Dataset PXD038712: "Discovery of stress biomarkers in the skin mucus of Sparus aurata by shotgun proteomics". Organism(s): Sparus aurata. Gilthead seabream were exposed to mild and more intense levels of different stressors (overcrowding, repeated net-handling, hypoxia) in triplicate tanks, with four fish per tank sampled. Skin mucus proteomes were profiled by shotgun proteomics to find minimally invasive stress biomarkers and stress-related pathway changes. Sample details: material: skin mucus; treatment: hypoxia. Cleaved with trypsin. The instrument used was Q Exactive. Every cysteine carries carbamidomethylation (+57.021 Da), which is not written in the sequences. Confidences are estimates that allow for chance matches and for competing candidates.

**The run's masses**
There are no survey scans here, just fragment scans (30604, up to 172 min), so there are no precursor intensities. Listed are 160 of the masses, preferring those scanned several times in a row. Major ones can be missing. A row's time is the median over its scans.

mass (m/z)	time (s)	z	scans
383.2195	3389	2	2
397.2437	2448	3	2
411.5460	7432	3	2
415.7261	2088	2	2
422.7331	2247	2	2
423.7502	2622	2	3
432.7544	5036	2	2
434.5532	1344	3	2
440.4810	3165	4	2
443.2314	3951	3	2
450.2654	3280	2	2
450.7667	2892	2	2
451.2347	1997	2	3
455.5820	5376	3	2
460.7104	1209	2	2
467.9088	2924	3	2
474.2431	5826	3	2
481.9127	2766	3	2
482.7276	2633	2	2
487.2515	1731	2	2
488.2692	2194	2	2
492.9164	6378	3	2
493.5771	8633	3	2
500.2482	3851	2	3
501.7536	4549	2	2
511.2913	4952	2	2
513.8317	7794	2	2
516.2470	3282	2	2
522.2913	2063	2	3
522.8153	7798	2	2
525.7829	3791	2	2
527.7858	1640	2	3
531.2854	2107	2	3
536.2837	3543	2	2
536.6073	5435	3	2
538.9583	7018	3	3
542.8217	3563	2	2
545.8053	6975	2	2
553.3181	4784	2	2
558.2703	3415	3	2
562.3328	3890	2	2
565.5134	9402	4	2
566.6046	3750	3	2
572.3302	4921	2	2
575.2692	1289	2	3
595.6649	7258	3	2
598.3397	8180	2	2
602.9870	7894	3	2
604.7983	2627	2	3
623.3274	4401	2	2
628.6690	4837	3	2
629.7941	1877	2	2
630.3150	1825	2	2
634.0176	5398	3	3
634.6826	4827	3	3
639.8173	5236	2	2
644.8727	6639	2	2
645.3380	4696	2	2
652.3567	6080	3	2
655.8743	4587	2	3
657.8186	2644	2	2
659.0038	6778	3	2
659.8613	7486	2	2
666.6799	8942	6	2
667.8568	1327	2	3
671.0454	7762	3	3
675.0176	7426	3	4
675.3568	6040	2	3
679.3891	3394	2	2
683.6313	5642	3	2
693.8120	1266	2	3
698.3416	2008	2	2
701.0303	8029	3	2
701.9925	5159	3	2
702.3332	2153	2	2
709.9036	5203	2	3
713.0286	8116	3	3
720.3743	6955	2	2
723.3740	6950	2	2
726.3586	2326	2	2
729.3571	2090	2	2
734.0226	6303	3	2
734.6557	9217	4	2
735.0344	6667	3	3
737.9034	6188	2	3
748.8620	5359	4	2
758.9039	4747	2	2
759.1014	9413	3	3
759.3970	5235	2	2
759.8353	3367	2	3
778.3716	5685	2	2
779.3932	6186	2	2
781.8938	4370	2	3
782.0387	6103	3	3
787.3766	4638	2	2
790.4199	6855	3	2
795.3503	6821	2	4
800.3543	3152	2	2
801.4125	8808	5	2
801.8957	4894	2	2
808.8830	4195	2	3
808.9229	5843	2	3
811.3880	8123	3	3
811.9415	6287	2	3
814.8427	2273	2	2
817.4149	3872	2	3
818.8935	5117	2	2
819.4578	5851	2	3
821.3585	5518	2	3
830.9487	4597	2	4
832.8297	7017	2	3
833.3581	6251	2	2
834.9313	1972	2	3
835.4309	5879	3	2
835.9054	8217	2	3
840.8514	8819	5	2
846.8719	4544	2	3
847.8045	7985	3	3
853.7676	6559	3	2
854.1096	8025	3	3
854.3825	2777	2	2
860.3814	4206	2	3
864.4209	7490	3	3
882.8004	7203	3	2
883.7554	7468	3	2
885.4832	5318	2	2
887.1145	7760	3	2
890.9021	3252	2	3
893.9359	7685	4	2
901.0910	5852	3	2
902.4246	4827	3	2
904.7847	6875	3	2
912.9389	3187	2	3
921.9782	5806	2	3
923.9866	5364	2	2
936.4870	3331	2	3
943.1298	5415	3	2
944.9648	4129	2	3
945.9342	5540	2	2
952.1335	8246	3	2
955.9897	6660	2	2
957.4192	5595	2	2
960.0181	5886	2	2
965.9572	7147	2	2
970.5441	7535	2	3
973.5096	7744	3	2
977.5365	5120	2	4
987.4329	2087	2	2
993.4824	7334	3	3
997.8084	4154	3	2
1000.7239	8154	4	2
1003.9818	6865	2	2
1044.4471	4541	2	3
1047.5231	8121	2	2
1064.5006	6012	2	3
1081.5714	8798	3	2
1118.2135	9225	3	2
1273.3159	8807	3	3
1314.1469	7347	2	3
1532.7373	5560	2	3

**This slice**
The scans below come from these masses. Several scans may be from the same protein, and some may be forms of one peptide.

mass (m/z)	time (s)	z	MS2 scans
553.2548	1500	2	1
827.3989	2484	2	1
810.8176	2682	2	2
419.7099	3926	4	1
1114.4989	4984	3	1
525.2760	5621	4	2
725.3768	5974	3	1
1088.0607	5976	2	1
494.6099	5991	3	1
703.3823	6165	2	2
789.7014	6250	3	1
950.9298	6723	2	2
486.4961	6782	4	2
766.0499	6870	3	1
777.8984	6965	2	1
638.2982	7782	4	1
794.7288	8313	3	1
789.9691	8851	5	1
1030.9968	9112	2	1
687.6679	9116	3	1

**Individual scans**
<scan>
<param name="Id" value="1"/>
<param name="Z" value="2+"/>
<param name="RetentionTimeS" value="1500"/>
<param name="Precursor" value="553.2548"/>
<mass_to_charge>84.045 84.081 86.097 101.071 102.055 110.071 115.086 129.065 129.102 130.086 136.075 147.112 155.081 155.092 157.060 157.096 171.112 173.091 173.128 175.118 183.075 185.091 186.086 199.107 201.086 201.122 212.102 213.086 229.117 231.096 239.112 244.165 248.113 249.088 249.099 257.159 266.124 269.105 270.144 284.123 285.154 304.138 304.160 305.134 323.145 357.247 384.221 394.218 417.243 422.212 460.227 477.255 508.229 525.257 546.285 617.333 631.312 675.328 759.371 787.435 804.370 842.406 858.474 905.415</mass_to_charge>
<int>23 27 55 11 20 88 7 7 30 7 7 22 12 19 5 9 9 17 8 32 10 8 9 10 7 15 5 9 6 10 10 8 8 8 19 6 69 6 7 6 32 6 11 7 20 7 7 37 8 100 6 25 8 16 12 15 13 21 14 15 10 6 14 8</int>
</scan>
Peaks accounted for:
mz,ion
84.045,imm E-H2O
86.097,imm L/I
102.055,a1
173.091,a2
175.118,y1
183.075,b2-H2O
201.086,b2
284.123,b3-H2O
304.160,y2
417.243,y3
546.285,y4
675.328,y5
804.370,y6
905.415,y7
Call: EATEEELER, firm, 99%
Source protein: Cullin-4A (CUL4A, A0A671THT0)

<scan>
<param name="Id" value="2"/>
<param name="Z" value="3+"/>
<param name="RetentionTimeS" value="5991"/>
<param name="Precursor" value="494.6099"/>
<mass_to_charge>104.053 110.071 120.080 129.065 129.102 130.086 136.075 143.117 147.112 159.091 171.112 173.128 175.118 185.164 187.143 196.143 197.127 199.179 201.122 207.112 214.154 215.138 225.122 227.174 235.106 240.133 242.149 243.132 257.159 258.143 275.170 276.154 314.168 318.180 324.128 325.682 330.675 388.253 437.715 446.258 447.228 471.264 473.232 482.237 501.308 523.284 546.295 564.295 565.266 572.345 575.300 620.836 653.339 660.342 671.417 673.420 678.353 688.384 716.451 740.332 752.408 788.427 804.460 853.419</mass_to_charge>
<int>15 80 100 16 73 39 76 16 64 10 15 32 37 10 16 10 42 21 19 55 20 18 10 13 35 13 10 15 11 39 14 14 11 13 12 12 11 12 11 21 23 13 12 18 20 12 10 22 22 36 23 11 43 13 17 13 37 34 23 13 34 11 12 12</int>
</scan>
Peaks accounted for:
mz,ion
104.053,imm M
110.071,imm H
129.102,y1-H2O
130.086,y1-NH3
147.112,y1
214.154,a2
225.122,b2-NH3
242.149,b2
257.159,y2-H2O
258.143,y2-NH3
275.170,y2
324.128,int GEH
330.675,b6-H2O(2+)
388.253,y3
471.264,y8(2+)
482.237,b9-H2O(2+)
523.284,b5-H2O
564.295,y10(2+)
620.836,y11(2+)
660.342,b6-H2O
673.420,y6
678.353,b6
804.460,y7
Call: QLLGEHMTAILQK, firm, 99%
Source protein: Cullin-4A (CUL4A, A0A671THT0)
Likely co-fragmented peptide: IGHQELILEAVEK (3+), giving b2 171.112, y2 276.154, y4 446.258, b5 565.266, y5 575.300, y6 688.384

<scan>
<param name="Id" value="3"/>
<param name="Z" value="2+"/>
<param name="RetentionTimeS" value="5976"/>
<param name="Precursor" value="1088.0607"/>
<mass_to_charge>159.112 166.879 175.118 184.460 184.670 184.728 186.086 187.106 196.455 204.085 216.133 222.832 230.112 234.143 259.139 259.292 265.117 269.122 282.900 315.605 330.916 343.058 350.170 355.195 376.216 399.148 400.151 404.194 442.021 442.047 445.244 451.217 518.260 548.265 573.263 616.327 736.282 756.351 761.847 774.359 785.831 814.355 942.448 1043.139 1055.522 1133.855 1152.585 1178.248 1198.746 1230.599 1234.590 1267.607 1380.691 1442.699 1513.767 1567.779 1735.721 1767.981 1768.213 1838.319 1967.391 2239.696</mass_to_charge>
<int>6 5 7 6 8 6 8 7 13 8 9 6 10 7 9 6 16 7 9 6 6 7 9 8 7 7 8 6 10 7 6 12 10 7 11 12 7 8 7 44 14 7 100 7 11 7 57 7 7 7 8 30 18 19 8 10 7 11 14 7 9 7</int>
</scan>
Peaks accounted for:
mz,ion
159.112,a2
187.106,b2
216.133,y2-H2O
230.112,int AAS
234.143,y2
265.117,int YT
350.170,b3
376.216,y4
399.148,int PEGD
451.217,b4
548.265,y6
616.327,b11(2+)
756.351,y8-H2O
774.359,y8
942.448,y10
1055.522,y11
1152.585,y12
1267.607,y13
1380.691,y14
Call: SVYTRSVIDPIPAPEGDAASK via the M+2 peak, firm, 99%
Source protein: non-specific serine/threonine protein kinase (PAK2, A0A671VHY9)

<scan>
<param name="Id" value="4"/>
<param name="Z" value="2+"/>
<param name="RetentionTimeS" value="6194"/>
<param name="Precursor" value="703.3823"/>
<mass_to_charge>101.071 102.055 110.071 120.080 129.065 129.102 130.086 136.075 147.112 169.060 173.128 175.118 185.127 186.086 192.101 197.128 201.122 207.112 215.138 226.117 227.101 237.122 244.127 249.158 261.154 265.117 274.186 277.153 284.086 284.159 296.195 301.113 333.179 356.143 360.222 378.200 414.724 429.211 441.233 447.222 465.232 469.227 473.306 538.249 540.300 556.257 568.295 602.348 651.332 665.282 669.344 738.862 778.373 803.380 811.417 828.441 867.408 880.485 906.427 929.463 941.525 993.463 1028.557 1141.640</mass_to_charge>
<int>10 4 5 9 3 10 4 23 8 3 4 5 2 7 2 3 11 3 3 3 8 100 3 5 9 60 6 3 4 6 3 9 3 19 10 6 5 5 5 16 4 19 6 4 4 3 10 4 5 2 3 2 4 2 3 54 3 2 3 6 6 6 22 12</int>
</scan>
Peaks accounted for:
mz,ion
102.055,imm E
129.102,y1-H2O
130.086,y1-NH3
136.075,imm Y
147.112,y1
173.128,int IS-CO
201.122,int IS
227.101,int PE
237.122,a2
244.127,y2-NH3
249.158,int YI-CO
261.154,y2
265.117,b2
277.153,int YI
356.143,int PEE
360.222,y3
378.200,b3
414.724,y7(2+)
447.222,b4-H2O
465.232,b4
469.227,int LPEE
473.306,y4
568.295,int PEEIV
602.348,y5
811.417,y7-NH3
828.441,y7
941.525,y8
1028.557,y9
1141.640,y10
Call: TYISLPEEIVNK, firm, 99%
Source protein: Si:ch211-210b2.2 (LOC115569421, A0A671TIB5)

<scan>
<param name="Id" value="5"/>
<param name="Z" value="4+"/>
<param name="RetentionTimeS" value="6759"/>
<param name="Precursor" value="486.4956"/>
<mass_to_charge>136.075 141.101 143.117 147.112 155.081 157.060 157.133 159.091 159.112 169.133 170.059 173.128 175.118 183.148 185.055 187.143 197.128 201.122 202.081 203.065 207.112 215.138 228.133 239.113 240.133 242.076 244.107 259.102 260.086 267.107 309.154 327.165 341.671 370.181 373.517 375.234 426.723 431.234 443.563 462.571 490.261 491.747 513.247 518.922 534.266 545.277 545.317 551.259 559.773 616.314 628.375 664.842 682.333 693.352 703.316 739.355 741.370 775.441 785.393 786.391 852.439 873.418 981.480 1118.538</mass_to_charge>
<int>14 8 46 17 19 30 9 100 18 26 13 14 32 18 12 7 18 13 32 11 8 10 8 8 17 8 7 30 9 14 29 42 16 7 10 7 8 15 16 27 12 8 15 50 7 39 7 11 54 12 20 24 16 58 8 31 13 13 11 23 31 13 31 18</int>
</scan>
Peaks accounted for:
mz,ion
155.081,int GP
159.091,imm W
175.118,y1
185.055,b2-NH3
202.081,b2
239.113,int HE-CO
242.076,b3-NH3
244.107,int WG
259.102,b3
267.107,int HE
341.671,y5(2+)
370.181,y6(2+)
373.517,y9(3+)
426.723,y7(2+)
431.234,y3
443.563,y11(3+)
462.571,y12(3+)
545.277,y4
551.259,y9-NH3(2+)
559.773,y9(2+)
616.314,y10(2+)
664.842,y11(2+)
682.333,y5
693.352,y12(2+)
739.355,y6
786.391,y13(2+)
852.439,y7
981.480,y8
1118.538,y9
Call: SNGIWGPIHELGHNQQR, firm, 99%
Source protein: Si:ch211-210b2.2 (LOC115569421, A0A671TIB5)

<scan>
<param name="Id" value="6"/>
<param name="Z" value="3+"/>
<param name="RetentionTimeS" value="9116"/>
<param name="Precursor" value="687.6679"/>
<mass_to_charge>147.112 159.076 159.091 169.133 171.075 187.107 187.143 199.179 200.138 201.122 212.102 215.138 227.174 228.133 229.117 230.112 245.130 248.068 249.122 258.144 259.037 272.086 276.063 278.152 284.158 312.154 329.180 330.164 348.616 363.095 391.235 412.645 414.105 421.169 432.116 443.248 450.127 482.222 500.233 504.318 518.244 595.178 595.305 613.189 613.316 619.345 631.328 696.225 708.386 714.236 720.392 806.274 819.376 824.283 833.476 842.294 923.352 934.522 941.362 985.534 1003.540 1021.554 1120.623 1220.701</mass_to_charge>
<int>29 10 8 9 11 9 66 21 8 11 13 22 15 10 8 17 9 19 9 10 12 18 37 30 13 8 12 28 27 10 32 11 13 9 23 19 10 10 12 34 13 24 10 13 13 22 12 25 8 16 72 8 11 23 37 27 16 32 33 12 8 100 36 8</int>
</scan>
Peaks accounted for:
mz,ion
147.112,y1
187.107,int VS
187.143,int TL-CO
199.179,int IL-CO
200.138,int QV-CO
201.122,int DI-CO
212.102,int TQ-H2O
215.138,int TL
227.174,int IL
228.133,int QV
229.117,int DI
230.112,int TQ
245.130,int LM
248.068,a2
276.063,b2
278.152,y2
312.154,int LTD-H2O
329.180,int TQV
330.164,int LTD
363.095,b3
391.235,y3
432.116,b4-H2O
443.248,int LTDI
450.127,b4
504.318,y4
595.178,b5-H2O
613.189,b5
619.345,y5
696.225,b6-H2O
714.236,b6
720.392,y6
824.283,b7-H2O
833.476,y7
842.294,b7
923.352,b8-H2O
934.522,y8
941.362,b8
1003.540,y9-H2O
1021.554,y9
1120.623,y10
Call: DCSSYTQVVSTLTDILMK, firm, 99%
Source protein: Si:ch211-210b2.2 (LOC115569421, A0A671TIB5)

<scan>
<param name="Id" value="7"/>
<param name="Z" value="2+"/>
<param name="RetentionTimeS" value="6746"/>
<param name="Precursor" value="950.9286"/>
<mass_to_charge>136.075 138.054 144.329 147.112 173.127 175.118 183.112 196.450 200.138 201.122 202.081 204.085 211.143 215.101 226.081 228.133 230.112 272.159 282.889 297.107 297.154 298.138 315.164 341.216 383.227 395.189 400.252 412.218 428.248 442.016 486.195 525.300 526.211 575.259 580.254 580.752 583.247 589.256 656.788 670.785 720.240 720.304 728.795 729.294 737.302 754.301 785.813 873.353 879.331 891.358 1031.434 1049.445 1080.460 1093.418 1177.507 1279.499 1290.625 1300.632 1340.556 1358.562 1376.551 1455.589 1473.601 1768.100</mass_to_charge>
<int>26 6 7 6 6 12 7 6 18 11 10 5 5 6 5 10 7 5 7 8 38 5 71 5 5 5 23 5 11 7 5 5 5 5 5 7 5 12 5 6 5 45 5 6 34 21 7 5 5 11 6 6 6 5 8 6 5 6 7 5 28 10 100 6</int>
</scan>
Peaks accounted for:
mz,ion
136.075,imm Y
173.127,a2
183.112,b2-H2O
200.138,int NL-CO
201.122,b2
202.081,int SN
211.143,int LP
228.133,int NL
230.112,int TQ
297.107,y2
297.154,b3-H2O
298.138,b3-NH3
315.164,b3
400.252,a4
412.218,int SNLP
428.248,b4
486.195,int PWSD
525.300,b5
526.211,y4
583.247,int PPWSD
720.304,int PPWSDH
728.795,y12-NH3(2+)
729.294,y12-NH3(2+) isotope
737.302,y12(2+)
754.301,y6
873.353,y7-H2O
891.358,y7
1093.418,y9
1279.499,y10
1376.551,y11
1455.589,y12-H2O
1473.601,y12
Call: LSNLPPWSDHPMTQYD, firm, 99%
Source protein: Si:ch211-210b2.2 (LOC115569421, A0A671TIB5)

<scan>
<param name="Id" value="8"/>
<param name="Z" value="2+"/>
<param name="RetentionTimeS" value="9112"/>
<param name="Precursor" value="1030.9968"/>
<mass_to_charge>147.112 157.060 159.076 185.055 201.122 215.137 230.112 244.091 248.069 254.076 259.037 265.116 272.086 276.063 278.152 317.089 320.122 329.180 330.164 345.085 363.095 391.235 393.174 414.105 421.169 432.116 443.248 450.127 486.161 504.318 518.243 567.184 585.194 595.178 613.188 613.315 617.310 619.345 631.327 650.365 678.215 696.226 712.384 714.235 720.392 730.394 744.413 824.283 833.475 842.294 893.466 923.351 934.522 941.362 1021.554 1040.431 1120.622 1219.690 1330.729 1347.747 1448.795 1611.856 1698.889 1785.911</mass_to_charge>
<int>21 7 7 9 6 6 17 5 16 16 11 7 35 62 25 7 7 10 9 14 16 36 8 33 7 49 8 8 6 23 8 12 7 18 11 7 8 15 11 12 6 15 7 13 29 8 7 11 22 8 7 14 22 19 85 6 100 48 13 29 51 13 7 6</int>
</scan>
The same neutral mass as scan 6, in a different charge state and at about the same time. Shared peaks include that scan's y3, y4, y5, y6, y7, y8, y9 and y10.
Peaks accounted for:
mz,ion
147.112,y1
215.137,int TL
230.112,int TQ
248.069,a2
265.116,int YT
276.063,b2
278.152,y2
329.180,int TQV
330.164,int LTD
345.085,b3-H2O
363.095,b3
391.235,y3
393.174,int YTQ
432.116,b4-H2O
443.248,int LTDI
450.127,b4
504.318,y4
585.194,a5
595.178,b5-H2O
613.188,b5
619.345,y5
696.226,b6-H2O
714.235,b6
720.392,y6
824.283,b7-H2O
833.475,y7
842.294,b7
893.466,y16(2+)
923.351,b8-H2O
934.522,y8
941.362,b8
1021.554,y9
1040.431,b9
1120.622,y10
1219.690,y11
1330.729,y12-NH3
1347.747,y12
1448.795,y13
1611.856,y14
1698.889,y15
1785.911,y16
Call: DCSSYTQVVSTLTDILMK, firm, 99%
Source protein: Si:ch211-210b2.2 (LOC115569421, A0A671TIB5)

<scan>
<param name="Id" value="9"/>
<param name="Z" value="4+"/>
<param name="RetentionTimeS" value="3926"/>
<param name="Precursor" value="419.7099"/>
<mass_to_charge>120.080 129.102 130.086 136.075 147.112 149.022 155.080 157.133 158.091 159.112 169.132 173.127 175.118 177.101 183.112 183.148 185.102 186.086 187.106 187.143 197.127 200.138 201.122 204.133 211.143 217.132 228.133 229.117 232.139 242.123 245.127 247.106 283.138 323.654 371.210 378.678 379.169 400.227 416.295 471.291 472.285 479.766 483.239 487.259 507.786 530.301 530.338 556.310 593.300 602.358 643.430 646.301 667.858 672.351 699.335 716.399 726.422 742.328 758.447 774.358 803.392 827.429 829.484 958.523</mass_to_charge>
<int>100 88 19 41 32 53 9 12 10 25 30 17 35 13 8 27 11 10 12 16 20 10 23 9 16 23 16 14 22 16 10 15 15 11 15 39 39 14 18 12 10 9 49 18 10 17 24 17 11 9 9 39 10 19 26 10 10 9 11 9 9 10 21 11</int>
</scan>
Peaks accounted for:
mz,ion
136.075,imm Y
158.091,y1-NH3
169.132,b3-H2O(2+)
175.118,y1
185.102,y3(2+)
232.139,y2
242.123,y5(2+)
323.654,y6(2+)
379.169,y7-NH3(2+)
483.239,y5
646.301,y6
672.351,b6
774.358,y7
803.392,b7
Call: IKLDSDMVQYGGHGR, firm, 99%
Source protein: 1,4-alpha-glucan branching enzyme (GBE1, A0A671V463)

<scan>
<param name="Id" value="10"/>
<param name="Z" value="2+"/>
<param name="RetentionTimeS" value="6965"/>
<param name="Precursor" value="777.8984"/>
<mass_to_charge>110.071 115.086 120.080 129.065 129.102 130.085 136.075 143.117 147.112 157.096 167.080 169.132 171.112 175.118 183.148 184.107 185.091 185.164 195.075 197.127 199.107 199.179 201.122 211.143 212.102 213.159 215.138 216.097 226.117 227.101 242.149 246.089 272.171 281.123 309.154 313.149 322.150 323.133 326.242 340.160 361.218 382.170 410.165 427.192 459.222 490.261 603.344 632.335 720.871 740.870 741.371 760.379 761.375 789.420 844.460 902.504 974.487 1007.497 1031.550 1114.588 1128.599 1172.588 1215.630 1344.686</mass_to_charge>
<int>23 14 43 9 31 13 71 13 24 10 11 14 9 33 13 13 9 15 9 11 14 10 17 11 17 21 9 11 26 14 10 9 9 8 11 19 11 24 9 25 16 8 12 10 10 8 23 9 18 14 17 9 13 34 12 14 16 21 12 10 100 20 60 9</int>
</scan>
Peaks accounted for:
mz,ion
175.118,y1
184.107,a2
195.075,b2-NH3
212.102,b2
313.149,int PQS
322.150,b3-H2O
323.133,b3-NH3
340.160,b3
361.218,y3
410.165,b4-NH3
427.192,b4
490.261,y4
603.344,y5
720.871,y12(2+)
789.420,y6
902.504,y7
1031.550,y8
1128.599,y9
1215.630,y10
Call: NPQSPELWLESVR, firm, 99%
Source protein: Pre-mRNA-processing factor 6 (PRPF6, A0A671WGW6)

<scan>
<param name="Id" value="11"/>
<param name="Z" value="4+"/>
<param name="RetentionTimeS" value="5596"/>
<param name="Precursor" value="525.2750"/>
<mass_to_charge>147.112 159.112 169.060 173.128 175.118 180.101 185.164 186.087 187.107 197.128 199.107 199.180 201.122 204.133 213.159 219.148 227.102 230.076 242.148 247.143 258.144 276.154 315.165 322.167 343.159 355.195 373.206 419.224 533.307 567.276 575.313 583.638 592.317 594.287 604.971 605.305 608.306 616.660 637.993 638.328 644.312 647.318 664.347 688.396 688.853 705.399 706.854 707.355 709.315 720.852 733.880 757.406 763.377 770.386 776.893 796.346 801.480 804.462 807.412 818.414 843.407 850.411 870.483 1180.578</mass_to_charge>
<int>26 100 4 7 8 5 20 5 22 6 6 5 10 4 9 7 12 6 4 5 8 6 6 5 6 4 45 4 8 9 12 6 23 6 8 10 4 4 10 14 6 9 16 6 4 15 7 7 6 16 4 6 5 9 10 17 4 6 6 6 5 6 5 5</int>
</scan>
Peaks accounted for:
mz,ion
147.112,y1
159.112,a2
185.164,int VL-CO
187.107,b2
197.128,int VP
199.107,int PE-CO
213.159,int VL
219.148,int FV-CO
227.102,int PE
247.143,int FV
258.144,y2-H2O
276.154,y2
355.195,y3-H2O
373.206,y3
567.276,y15(3+)
604.971,y16(3+)
605.305,y16(3+) isotope
608.306,y11(2+)
637.993,y17(3+)
638.328,y17(3+) isotope
770.386,b7
776.893,y14(2+)
818.414,y15-CH4SO(2+)
850.411,y15(2+)
Call: SVVLM(+15.99)SHLGRPDGNFVPEK, firm, 99%
Source protein: Phosphoglycerate kinase (PGK2, A0A671UGW5)

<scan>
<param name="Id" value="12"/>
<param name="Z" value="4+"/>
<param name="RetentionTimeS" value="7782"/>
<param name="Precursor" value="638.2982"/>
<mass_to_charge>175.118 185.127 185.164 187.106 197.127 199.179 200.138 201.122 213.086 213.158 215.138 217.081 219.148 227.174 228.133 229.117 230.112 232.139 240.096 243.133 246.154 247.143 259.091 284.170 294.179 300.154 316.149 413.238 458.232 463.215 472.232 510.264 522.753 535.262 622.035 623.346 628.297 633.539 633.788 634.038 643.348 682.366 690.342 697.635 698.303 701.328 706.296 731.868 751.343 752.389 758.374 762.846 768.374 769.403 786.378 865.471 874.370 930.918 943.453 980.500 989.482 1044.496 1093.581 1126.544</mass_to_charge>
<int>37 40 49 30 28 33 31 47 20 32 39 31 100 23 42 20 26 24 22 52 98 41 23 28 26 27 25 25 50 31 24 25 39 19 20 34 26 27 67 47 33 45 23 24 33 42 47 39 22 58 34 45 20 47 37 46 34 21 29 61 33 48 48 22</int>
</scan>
Peaks accounted for:
mz,ion
219.148,a2
247.143,b2
284.170,y2
316.149,int VTD
463.215,b4
633.788,p-H2O(4+)
634.038,p-NH3(4+)
682.366,y6
690.342,b6
874.370,y15(2+)
930.918,y16(2+)
989.482,y9
1126.544,y10
Call: FVTDVQISCGWMHSGYPVMAHK, good, 90%
Source protein: Si:ch211-210b2.2 (LOC115569421, A0A671TIB5)
Likely co-fragmented peptide: VLLEAGEGLVGLEEVTGQDGKPDAR (4+), giving y1 175.118, b2 213.158, y2 246.154, y4 458.232, y6 643.348, y7 758.374, b8 769.403, y9 943.453, y10 1044.496

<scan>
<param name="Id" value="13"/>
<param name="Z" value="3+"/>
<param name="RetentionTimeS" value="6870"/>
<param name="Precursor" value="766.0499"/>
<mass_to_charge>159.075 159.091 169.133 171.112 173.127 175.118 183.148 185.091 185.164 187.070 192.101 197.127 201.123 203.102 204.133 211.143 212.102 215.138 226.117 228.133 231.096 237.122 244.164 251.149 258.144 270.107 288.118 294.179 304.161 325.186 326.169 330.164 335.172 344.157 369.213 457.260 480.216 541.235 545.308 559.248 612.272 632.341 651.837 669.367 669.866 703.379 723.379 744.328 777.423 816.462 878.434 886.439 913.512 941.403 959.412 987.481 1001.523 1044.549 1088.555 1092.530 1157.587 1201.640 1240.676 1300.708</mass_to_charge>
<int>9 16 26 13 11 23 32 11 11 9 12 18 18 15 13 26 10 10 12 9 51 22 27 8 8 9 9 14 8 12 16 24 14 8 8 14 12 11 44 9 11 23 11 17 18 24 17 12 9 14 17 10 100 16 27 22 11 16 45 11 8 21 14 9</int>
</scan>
Peaks accounted for:
mz,ion
204.133,y2
212.102,int GGP
294.179,int PPV
335.172,y3
369.213,int PLAS
457.260,y9(2+)
541.235,b8-H2O
545.308,y5
559.248,b8
612.272,b9-H2O
632.341,y6
669.367,y13(2+)
669.866,y13(2+) isotope
703.379,y7
816.462,y8
913.512,y9
941.403,b14-H2O
959.412,b14
1044.549,y10
1240.676,y12
Call: SSAGGAGAAGASGGPPVMPLASPLMGK, good, 90%
Source protein: Pre-mRNA-processing factor 6 (PRPF6, A0A671WGW6)
Likely co-fragmented peptide: TEVLSDDLLQIER (2+), giving y1 175.118, b2 231.096, y2 304.161, b3 330.164, y8 1001.523, y9 1088.555, y10 1201.640, y11 1300.708

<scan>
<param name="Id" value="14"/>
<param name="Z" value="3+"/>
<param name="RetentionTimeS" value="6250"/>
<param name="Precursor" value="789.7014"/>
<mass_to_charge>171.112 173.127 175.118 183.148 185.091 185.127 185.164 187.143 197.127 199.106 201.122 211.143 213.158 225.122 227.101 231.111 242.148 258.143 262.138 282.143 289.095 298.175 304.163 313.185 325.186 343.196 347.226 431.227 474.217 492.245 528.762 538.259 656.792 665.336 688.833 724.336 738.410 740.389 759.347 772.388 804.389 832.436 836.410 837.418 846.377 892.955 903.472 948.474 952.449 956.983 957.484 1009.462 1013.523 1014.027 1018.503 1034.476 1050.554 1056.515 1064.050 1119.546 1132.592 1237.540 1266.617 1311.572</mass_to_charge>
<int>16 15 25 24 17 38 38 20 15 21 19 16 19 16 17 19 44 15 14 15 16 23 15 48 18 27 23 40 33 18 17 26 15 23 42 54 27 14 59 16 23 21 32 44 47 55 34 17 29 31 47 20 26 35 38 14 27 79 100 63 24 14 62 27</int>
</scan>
Peaks accounted for:
mz,ion
262.138,y2
298.175,int PLS
474.217,y4
528.762,y10(2+)
538.259,b5
724.336,b6
759.347,y7
837.418,b7
846.377,y8
952.449,b8
1056.515,y10
1311.572,b11
Call: HGTELWLDCQAPLSPTSPDDK, good, 90%
Source protein: ADP-ribosylation factor GTPase-activating protein 3 (ARFGAP3, A0A671VU95)
Likely co-fragmented peptide: AIQFTDADQLESLK (2+), giving b2 185.127, b3 313.185, y3 347.226, y7 832.436, y8 903.472, y9 1018.503, y10 1119.546, y11 1266.617

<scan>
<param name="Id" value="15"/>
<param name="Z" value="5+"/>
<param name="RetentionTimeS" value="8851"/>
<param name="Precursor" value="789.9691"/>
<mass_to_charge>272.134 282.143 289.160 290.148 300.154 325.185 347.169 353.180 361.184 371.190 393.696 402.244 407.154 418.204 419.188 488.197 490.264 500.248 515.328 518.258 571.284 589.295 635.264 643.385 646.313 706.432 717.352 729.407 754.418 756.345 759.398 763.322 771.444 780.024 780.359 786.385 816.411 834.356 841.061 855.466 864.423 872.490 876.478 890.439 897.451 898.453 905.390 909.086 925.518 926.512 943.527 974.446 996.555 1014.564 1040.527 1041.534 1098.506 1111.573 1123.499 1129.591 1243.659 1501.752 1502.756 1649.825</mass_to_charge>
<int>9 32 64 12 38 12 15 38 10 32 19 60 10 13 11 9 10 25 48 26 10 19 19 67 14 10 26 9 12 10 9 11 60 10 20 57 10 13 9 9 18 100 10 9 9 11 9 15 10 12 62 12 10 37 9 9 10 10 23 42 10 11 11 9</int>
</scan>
Peaks accounted for:
mz,ion
272.134,b2
393.696,y6(2+)
756.345,b20(3+)
780.024,b21(3+)
780.359,b21(3+) isotope
786.385,y6
864.423,b8-H2O
974.446,y8
Call: DRPEISSPSDFEHTIHVGFDAVTGEFTGMPEQWAR, tentative, 60%
Source protein: non-specific serine/threonine protein kinase (PAK2, A0A671VHY9), if the peptide is right
Likely co-fragmented peptide: EVAAFAQFGSDLDAATQQLLNR (3+), giving y2 289.160, b3 300.154, b4 371.190, y3 402.244, y4 515.328, b5 518.258, b6 589.295, y5 643.385, b7 717.352, y6 771.444, y7 872.490, y8 943.527, y9 1014.564, b11 1123.499, y10 1129.591, y14 1501.752

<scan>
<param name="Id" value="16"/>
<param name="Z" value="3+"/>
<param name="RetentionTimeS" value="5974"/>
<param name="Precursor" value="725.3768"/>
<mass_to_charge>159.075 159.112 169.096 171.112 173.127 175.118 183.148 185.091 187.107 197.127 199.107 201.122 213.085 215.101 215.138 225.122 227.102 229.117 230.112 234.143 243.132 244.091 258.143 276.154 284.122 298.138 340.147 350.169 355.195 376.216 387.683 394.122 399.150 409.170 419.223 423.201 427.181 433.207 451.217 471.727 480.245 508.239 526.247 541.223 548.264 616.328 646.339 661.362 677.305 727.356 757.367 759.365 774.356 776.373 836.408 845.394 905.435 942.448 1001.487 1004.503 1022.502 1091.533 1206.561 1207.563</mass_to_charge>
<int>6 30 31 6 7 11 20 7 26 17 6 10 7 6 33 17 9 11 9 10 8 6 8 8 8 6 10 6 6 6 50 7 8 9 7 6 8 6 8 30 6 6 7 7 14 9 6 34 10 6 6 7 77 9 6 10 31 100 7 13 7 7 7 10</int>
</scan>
Peaks accounted for:
mz,ion
159.075,int AS
159.112,a2
169.096,b2-H2O
185.091,int DP-CO
187.107,b2
199.107,int PE-CO
201.122,int ID-CO
213.085,int DP
227.102,int PE
229.117,int ID
230.112,int AAS
234.143,y2
244.091,int GDA
284.122,int PEG
298.138,int APE
350.169,b3
376.216,y4
387.683,y8(2+)
399.150,int PEGD
423.201,y9(2+)
433.207,b4-H2O
451.217,b4
471.727,y10(2+)
541.223,int PEGDAA
548.264,y6
616.328,b11(2+)
677.305,y7
774.356,y8
845.394,y9
942.448,y10
1004.503,b9-NH3
Call: SVYTRSVIDPIPAPEGDAASK via the M+1 peak, firm, 99%
Source protein: non-specific serine/threonine protein kinase (PAK2, A0A671VHY9)

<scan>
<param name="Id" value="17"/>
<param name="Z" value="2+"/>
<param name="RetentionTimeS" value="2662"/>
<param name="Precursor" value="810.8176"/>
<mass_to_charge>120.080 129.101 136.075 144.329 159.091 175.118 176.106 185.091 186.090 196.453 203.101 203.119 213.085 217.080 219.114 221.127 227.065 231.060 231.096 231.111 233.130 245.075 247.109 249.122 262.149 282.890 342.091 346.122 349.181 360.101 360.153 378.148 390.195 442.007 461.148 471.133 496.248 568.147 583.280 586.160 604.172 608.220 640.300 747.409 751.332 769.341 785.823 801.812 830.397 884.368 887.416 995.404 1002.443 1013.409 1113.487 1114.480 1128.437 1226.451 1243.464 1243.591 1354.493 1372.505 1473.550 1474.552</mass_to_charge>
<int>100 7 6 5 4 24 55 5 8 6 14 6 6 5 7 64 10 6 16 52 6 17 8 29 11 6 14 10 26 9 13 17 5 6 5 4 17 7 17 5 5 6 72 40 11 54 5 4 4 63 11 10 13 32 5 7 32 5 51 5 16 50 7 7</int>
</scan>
Peaks accounted for:
mz,ion
120.080,imm F
175.118,y1
203.101,int TE-CO
213.085,int TE-H2O
217.080,int ED-CO
221.127,a2
227.065,int ED-H2O
231.060,int DD
231.096,int TE
231.111,b2-H2O
245.075,int ED
249.122,b2
262.149,y2
342.091,int EDD-H2O
346.122,int TED
349.181,y3
360.101,int EDD
360.153,b3-H2O
461.148,int TEDD
496.248,y4
583.280,y5
608.220,b5
640.300,y6
751.332,y7-H2O
769.341,y7
801.812,p-H2O(2+)
884.368,y8
995.404,y9-H2O
1013.409,y9
1128.437,y10
1243.464,y11
1354.493,y12-H2O
1372.505,y12
1473.550,y13
1474.552,y13 isotope
Call: FTEDDEDEGSFSSR, firm, 99%
Source protein: ADP-ribosylation factor GTPase-activating protein 3 (ARFGAP3, A0A671VU95)

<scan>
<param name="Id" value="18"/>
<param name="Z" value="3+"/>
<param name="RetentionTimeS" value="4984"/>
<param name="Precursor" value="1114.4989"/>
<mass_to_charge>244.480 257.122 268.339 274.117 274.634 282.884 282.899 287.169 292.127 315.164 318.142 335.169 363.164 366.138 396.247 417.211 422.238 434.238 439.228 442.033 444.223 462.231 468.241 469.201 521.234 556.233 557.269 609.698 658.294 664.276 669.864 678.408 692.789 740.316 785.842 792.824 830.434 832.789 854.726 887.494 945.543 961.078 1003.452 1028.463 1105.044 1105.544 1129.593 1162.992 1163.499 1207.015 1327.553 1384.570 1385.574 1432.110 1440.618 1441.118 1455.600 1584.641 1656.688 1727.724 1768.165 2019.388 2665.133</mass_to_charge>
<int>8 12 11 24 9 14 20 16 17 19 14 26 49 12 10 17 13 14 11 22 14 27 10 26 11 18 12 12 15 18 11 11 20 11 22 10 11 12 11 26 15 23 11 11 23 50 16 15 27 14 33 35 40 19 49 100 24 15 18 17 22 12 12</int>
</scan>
Peaks accounted for:
mz,ion
274.117,b3-H2O
292.127,b3
315.164,int SGAV
335.169,a4
363.164,b4
434.238,a5
444.223,b5-H2O
462.231,b5
468.241,int PSPVS
469.201,int PQQD
521.234,y4
556.233,int PQQDS
557.269,int PVSMAA
658.294,y5
664.276,y11(2+)
692.789,y12(2+)
792.824,y14(2+)
1162.992,y22(2+)
1163.499,y22(2+) isotope
1327.553,y11
1384.570,y12
1385.574,y12 isotope
1432.110,y27-NH3(2+)
1440.618,y27(2+)
1441.118,y27(2+) isotope
1455.600,y13
1584.641,y14
Call: FSGAVPQQDSPSPVSMAAEAGPGQEEEHENMK, good, 90%
Source protein: Formin homology 2 domain containing 1 (FHOD1, A0A671UNB2)

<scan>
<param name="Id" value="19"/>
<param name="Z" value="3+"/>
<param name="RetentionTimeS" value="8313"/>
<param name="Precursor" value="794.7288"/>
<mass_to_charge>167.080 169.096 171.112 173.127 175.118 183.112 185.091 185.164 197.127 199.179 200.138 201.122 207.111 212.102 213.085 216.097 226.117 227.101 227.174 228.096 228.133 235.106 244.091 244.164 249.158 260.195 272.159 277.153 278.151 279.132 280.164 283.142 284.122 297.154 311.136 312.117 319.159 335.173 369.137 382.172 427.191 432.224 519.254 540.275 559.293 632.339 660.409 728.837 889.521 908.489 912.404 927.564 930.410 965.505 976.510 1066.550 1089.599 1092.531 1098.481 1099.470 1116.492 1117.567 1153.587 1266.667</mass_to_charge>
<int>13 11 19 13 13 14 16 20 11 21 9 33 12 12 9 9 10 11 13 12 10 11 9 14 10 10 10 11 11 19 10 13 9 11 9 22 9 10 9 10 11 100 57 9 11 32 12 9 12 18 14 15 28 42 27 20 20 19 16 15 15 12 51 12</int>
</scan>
Peaks accounted for:
mz,ion
167.080,int SP-H2O
171.112,int GL
173.127,a2
183.112,b2-H2O
185.091,int SP
201.122,b2
216.097,int NT
244.091,int GGE
244.164,a3
249.158,int LY-CO
272.159,b3
277.153,int LY
278.151,y2
335.173,y3
432.224,y4
519.254,y5
540.275,b6-H2O
632.339,y6
908.489,y8
912.404,b10-H2O
930.410,b10
965.505,y9
1066.550,y10
1098.481,b11-H2O
1099.470,b11-NH3
1116.492,b11
1153.587,y11
1266.667,y12
Call: ISANTAGGEEWISTGLYLSPGMK, firm, 99%
Source protein: Si:ch211-210b2.2 (LOC115569421, A0A671TIB5)

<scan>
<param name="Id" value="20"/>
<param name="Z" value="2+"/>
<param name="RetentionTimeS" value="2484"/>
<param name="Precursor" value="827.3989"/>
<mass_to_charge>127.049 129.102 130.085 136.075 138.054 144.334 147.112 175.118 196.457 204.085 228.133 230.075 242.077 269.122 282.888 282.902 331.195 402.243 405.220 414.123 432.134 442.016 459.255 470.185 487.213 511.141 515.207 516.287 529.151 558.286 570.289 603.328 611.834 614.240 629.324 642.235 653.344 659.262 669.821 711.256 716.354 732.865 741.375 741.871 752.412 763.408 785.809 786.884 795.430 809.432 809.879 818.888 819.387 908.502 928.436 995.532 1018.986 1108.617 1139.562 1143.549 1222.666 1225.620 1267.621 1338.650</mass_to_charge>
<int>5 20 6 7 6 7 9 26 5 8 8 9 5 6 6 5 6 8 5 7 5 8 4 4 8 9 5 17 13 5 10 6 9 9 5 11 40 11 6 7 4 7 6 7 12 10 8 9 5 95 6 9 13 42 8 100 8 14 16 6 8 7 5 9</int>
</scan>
Peaks accounted for:
mz,ion
175.118,y1
228.133,int NL
230.075,b3
402.243,y3
414.123,b5-H2O
432.134,b5
516.287,y4
529.151,b6-NH3
611.834,y11(2+)
642.235,b7-NH3
653.344,y5
659.262,b7
732.865,y14-NH3(2+)
741.375,y14(2+)
741.871,y14(2+) isotope
752.412,y6
809.432,y7
818.888,p-NH3(2+)
819.387,p-NH3(2+) isotope
908.502,y8
995.532,y9
1108.617,y10
1222.666,y11
Call: GDGSDNLSVGVHNNIR, firm, 99%
Source protein: Si:ch211-210b2.2 (LOC115569421, A0A671TIB5)

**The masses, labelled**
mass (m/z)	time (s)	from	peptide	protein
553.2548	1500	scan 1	EATEEELER	CUL4A
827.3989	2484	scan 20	GDGSDNLSVGVHNNIR	Si:ch211-210b2.2 (A0A671TIB5)
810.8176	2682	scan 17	FTEDDEDEGSFSSR	ARFGAP3
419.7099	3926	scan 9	IKLDSDMVQYGGHGR	GBE1
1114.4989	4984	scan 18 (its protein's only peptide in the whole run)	FSGAVPQQDSPSPVSMAAEAGPGQEEEHENMK	FHOD1 (rests on one peptide)
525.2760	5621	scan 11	SVVLM(+15.99)SHLGRPDGNFVPEK	PGK2
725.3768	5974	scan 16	SVYTRSVIDPIPAPEGDAASK via the M+1 peak	PAK2
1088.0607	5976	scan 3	SVYTRSVIDPIPAPEGDAASK via the M+2 peak	PAK2
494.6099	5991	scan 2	QLLGEHMTAILQK	CUL4A
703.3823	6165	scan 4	TYISLPEEIVNK	Si:ch211-210b2.2 (A0A671TIB5)
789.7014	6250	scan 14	HGTELWLDCQAPLSPTSPDDK	ARFGAP3
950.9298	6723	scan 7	LSNLPPWSDHPMTQYD	Si:ch211-210b2.2 (A0A671TIB5)
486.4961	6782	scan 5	SNGIWGPIHELGHNQQR	Si:ch211-210b2.2 (A0A671TIB5)
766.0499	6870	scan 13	SSAGGAGAAGASGGPPVMPLASPLMGK	PRPF6
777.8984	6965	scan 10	NPQSPELWLESVR	PRPF6
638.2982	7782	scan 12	FVTDVQISCGWMHSGYPVMAHK	Si:ch211-210b2.2 (A0A671TIB5)
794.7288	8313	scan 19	ISANTAGGEEWISTGLYLSPGMK	Si:ch211-210b2.2 (A0A671TIB5)
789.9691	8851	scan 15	DRPEISSPSDFEHTIHVGFDAVTGEFTGMPEQWAR (uncertain)	PAK2, if the peptide is right
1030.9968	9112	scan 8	DCSSYTQVVSTLTDILMK	Si:ch211-210b2.2 (A0A671TIB5)
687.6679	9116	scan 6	DCSSYTQVVSTLTDILMK	Si:ch211-210b2.2 (A0A671TIB5)

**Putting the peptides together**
- Scans 1 and 2: 2 peptides of Cullin-4A (CUL4A, A0A671THT0). These scans cover residues 262-274 and 392-400 of its 728 residues.
- Scans 4, 5, 6, 7, 8, 12, 19 and 20: 7 peptides of Si:ch211-210b2.2 (LOC115569421, A0A671TIB5). These scans cover residues 90-105, 464-481, 539-573, 717-738, 752-768 and 903-918 of its 918 residues.
- Scans 10 and 13: 2 peptides of Pre-mRNA-processing factor 6 (PRPF6, A0A671WGW6). These scans cover residues 16-42 and 801-813 of its 969 residues.
- Scans 14 and 17: 2 peptides of ADP-ribosylation factor GTPase-activating protein 3 (ARFGAP3, A0A671VU95). These scans cover residues 128-148 and 349-362 of its 528 residues.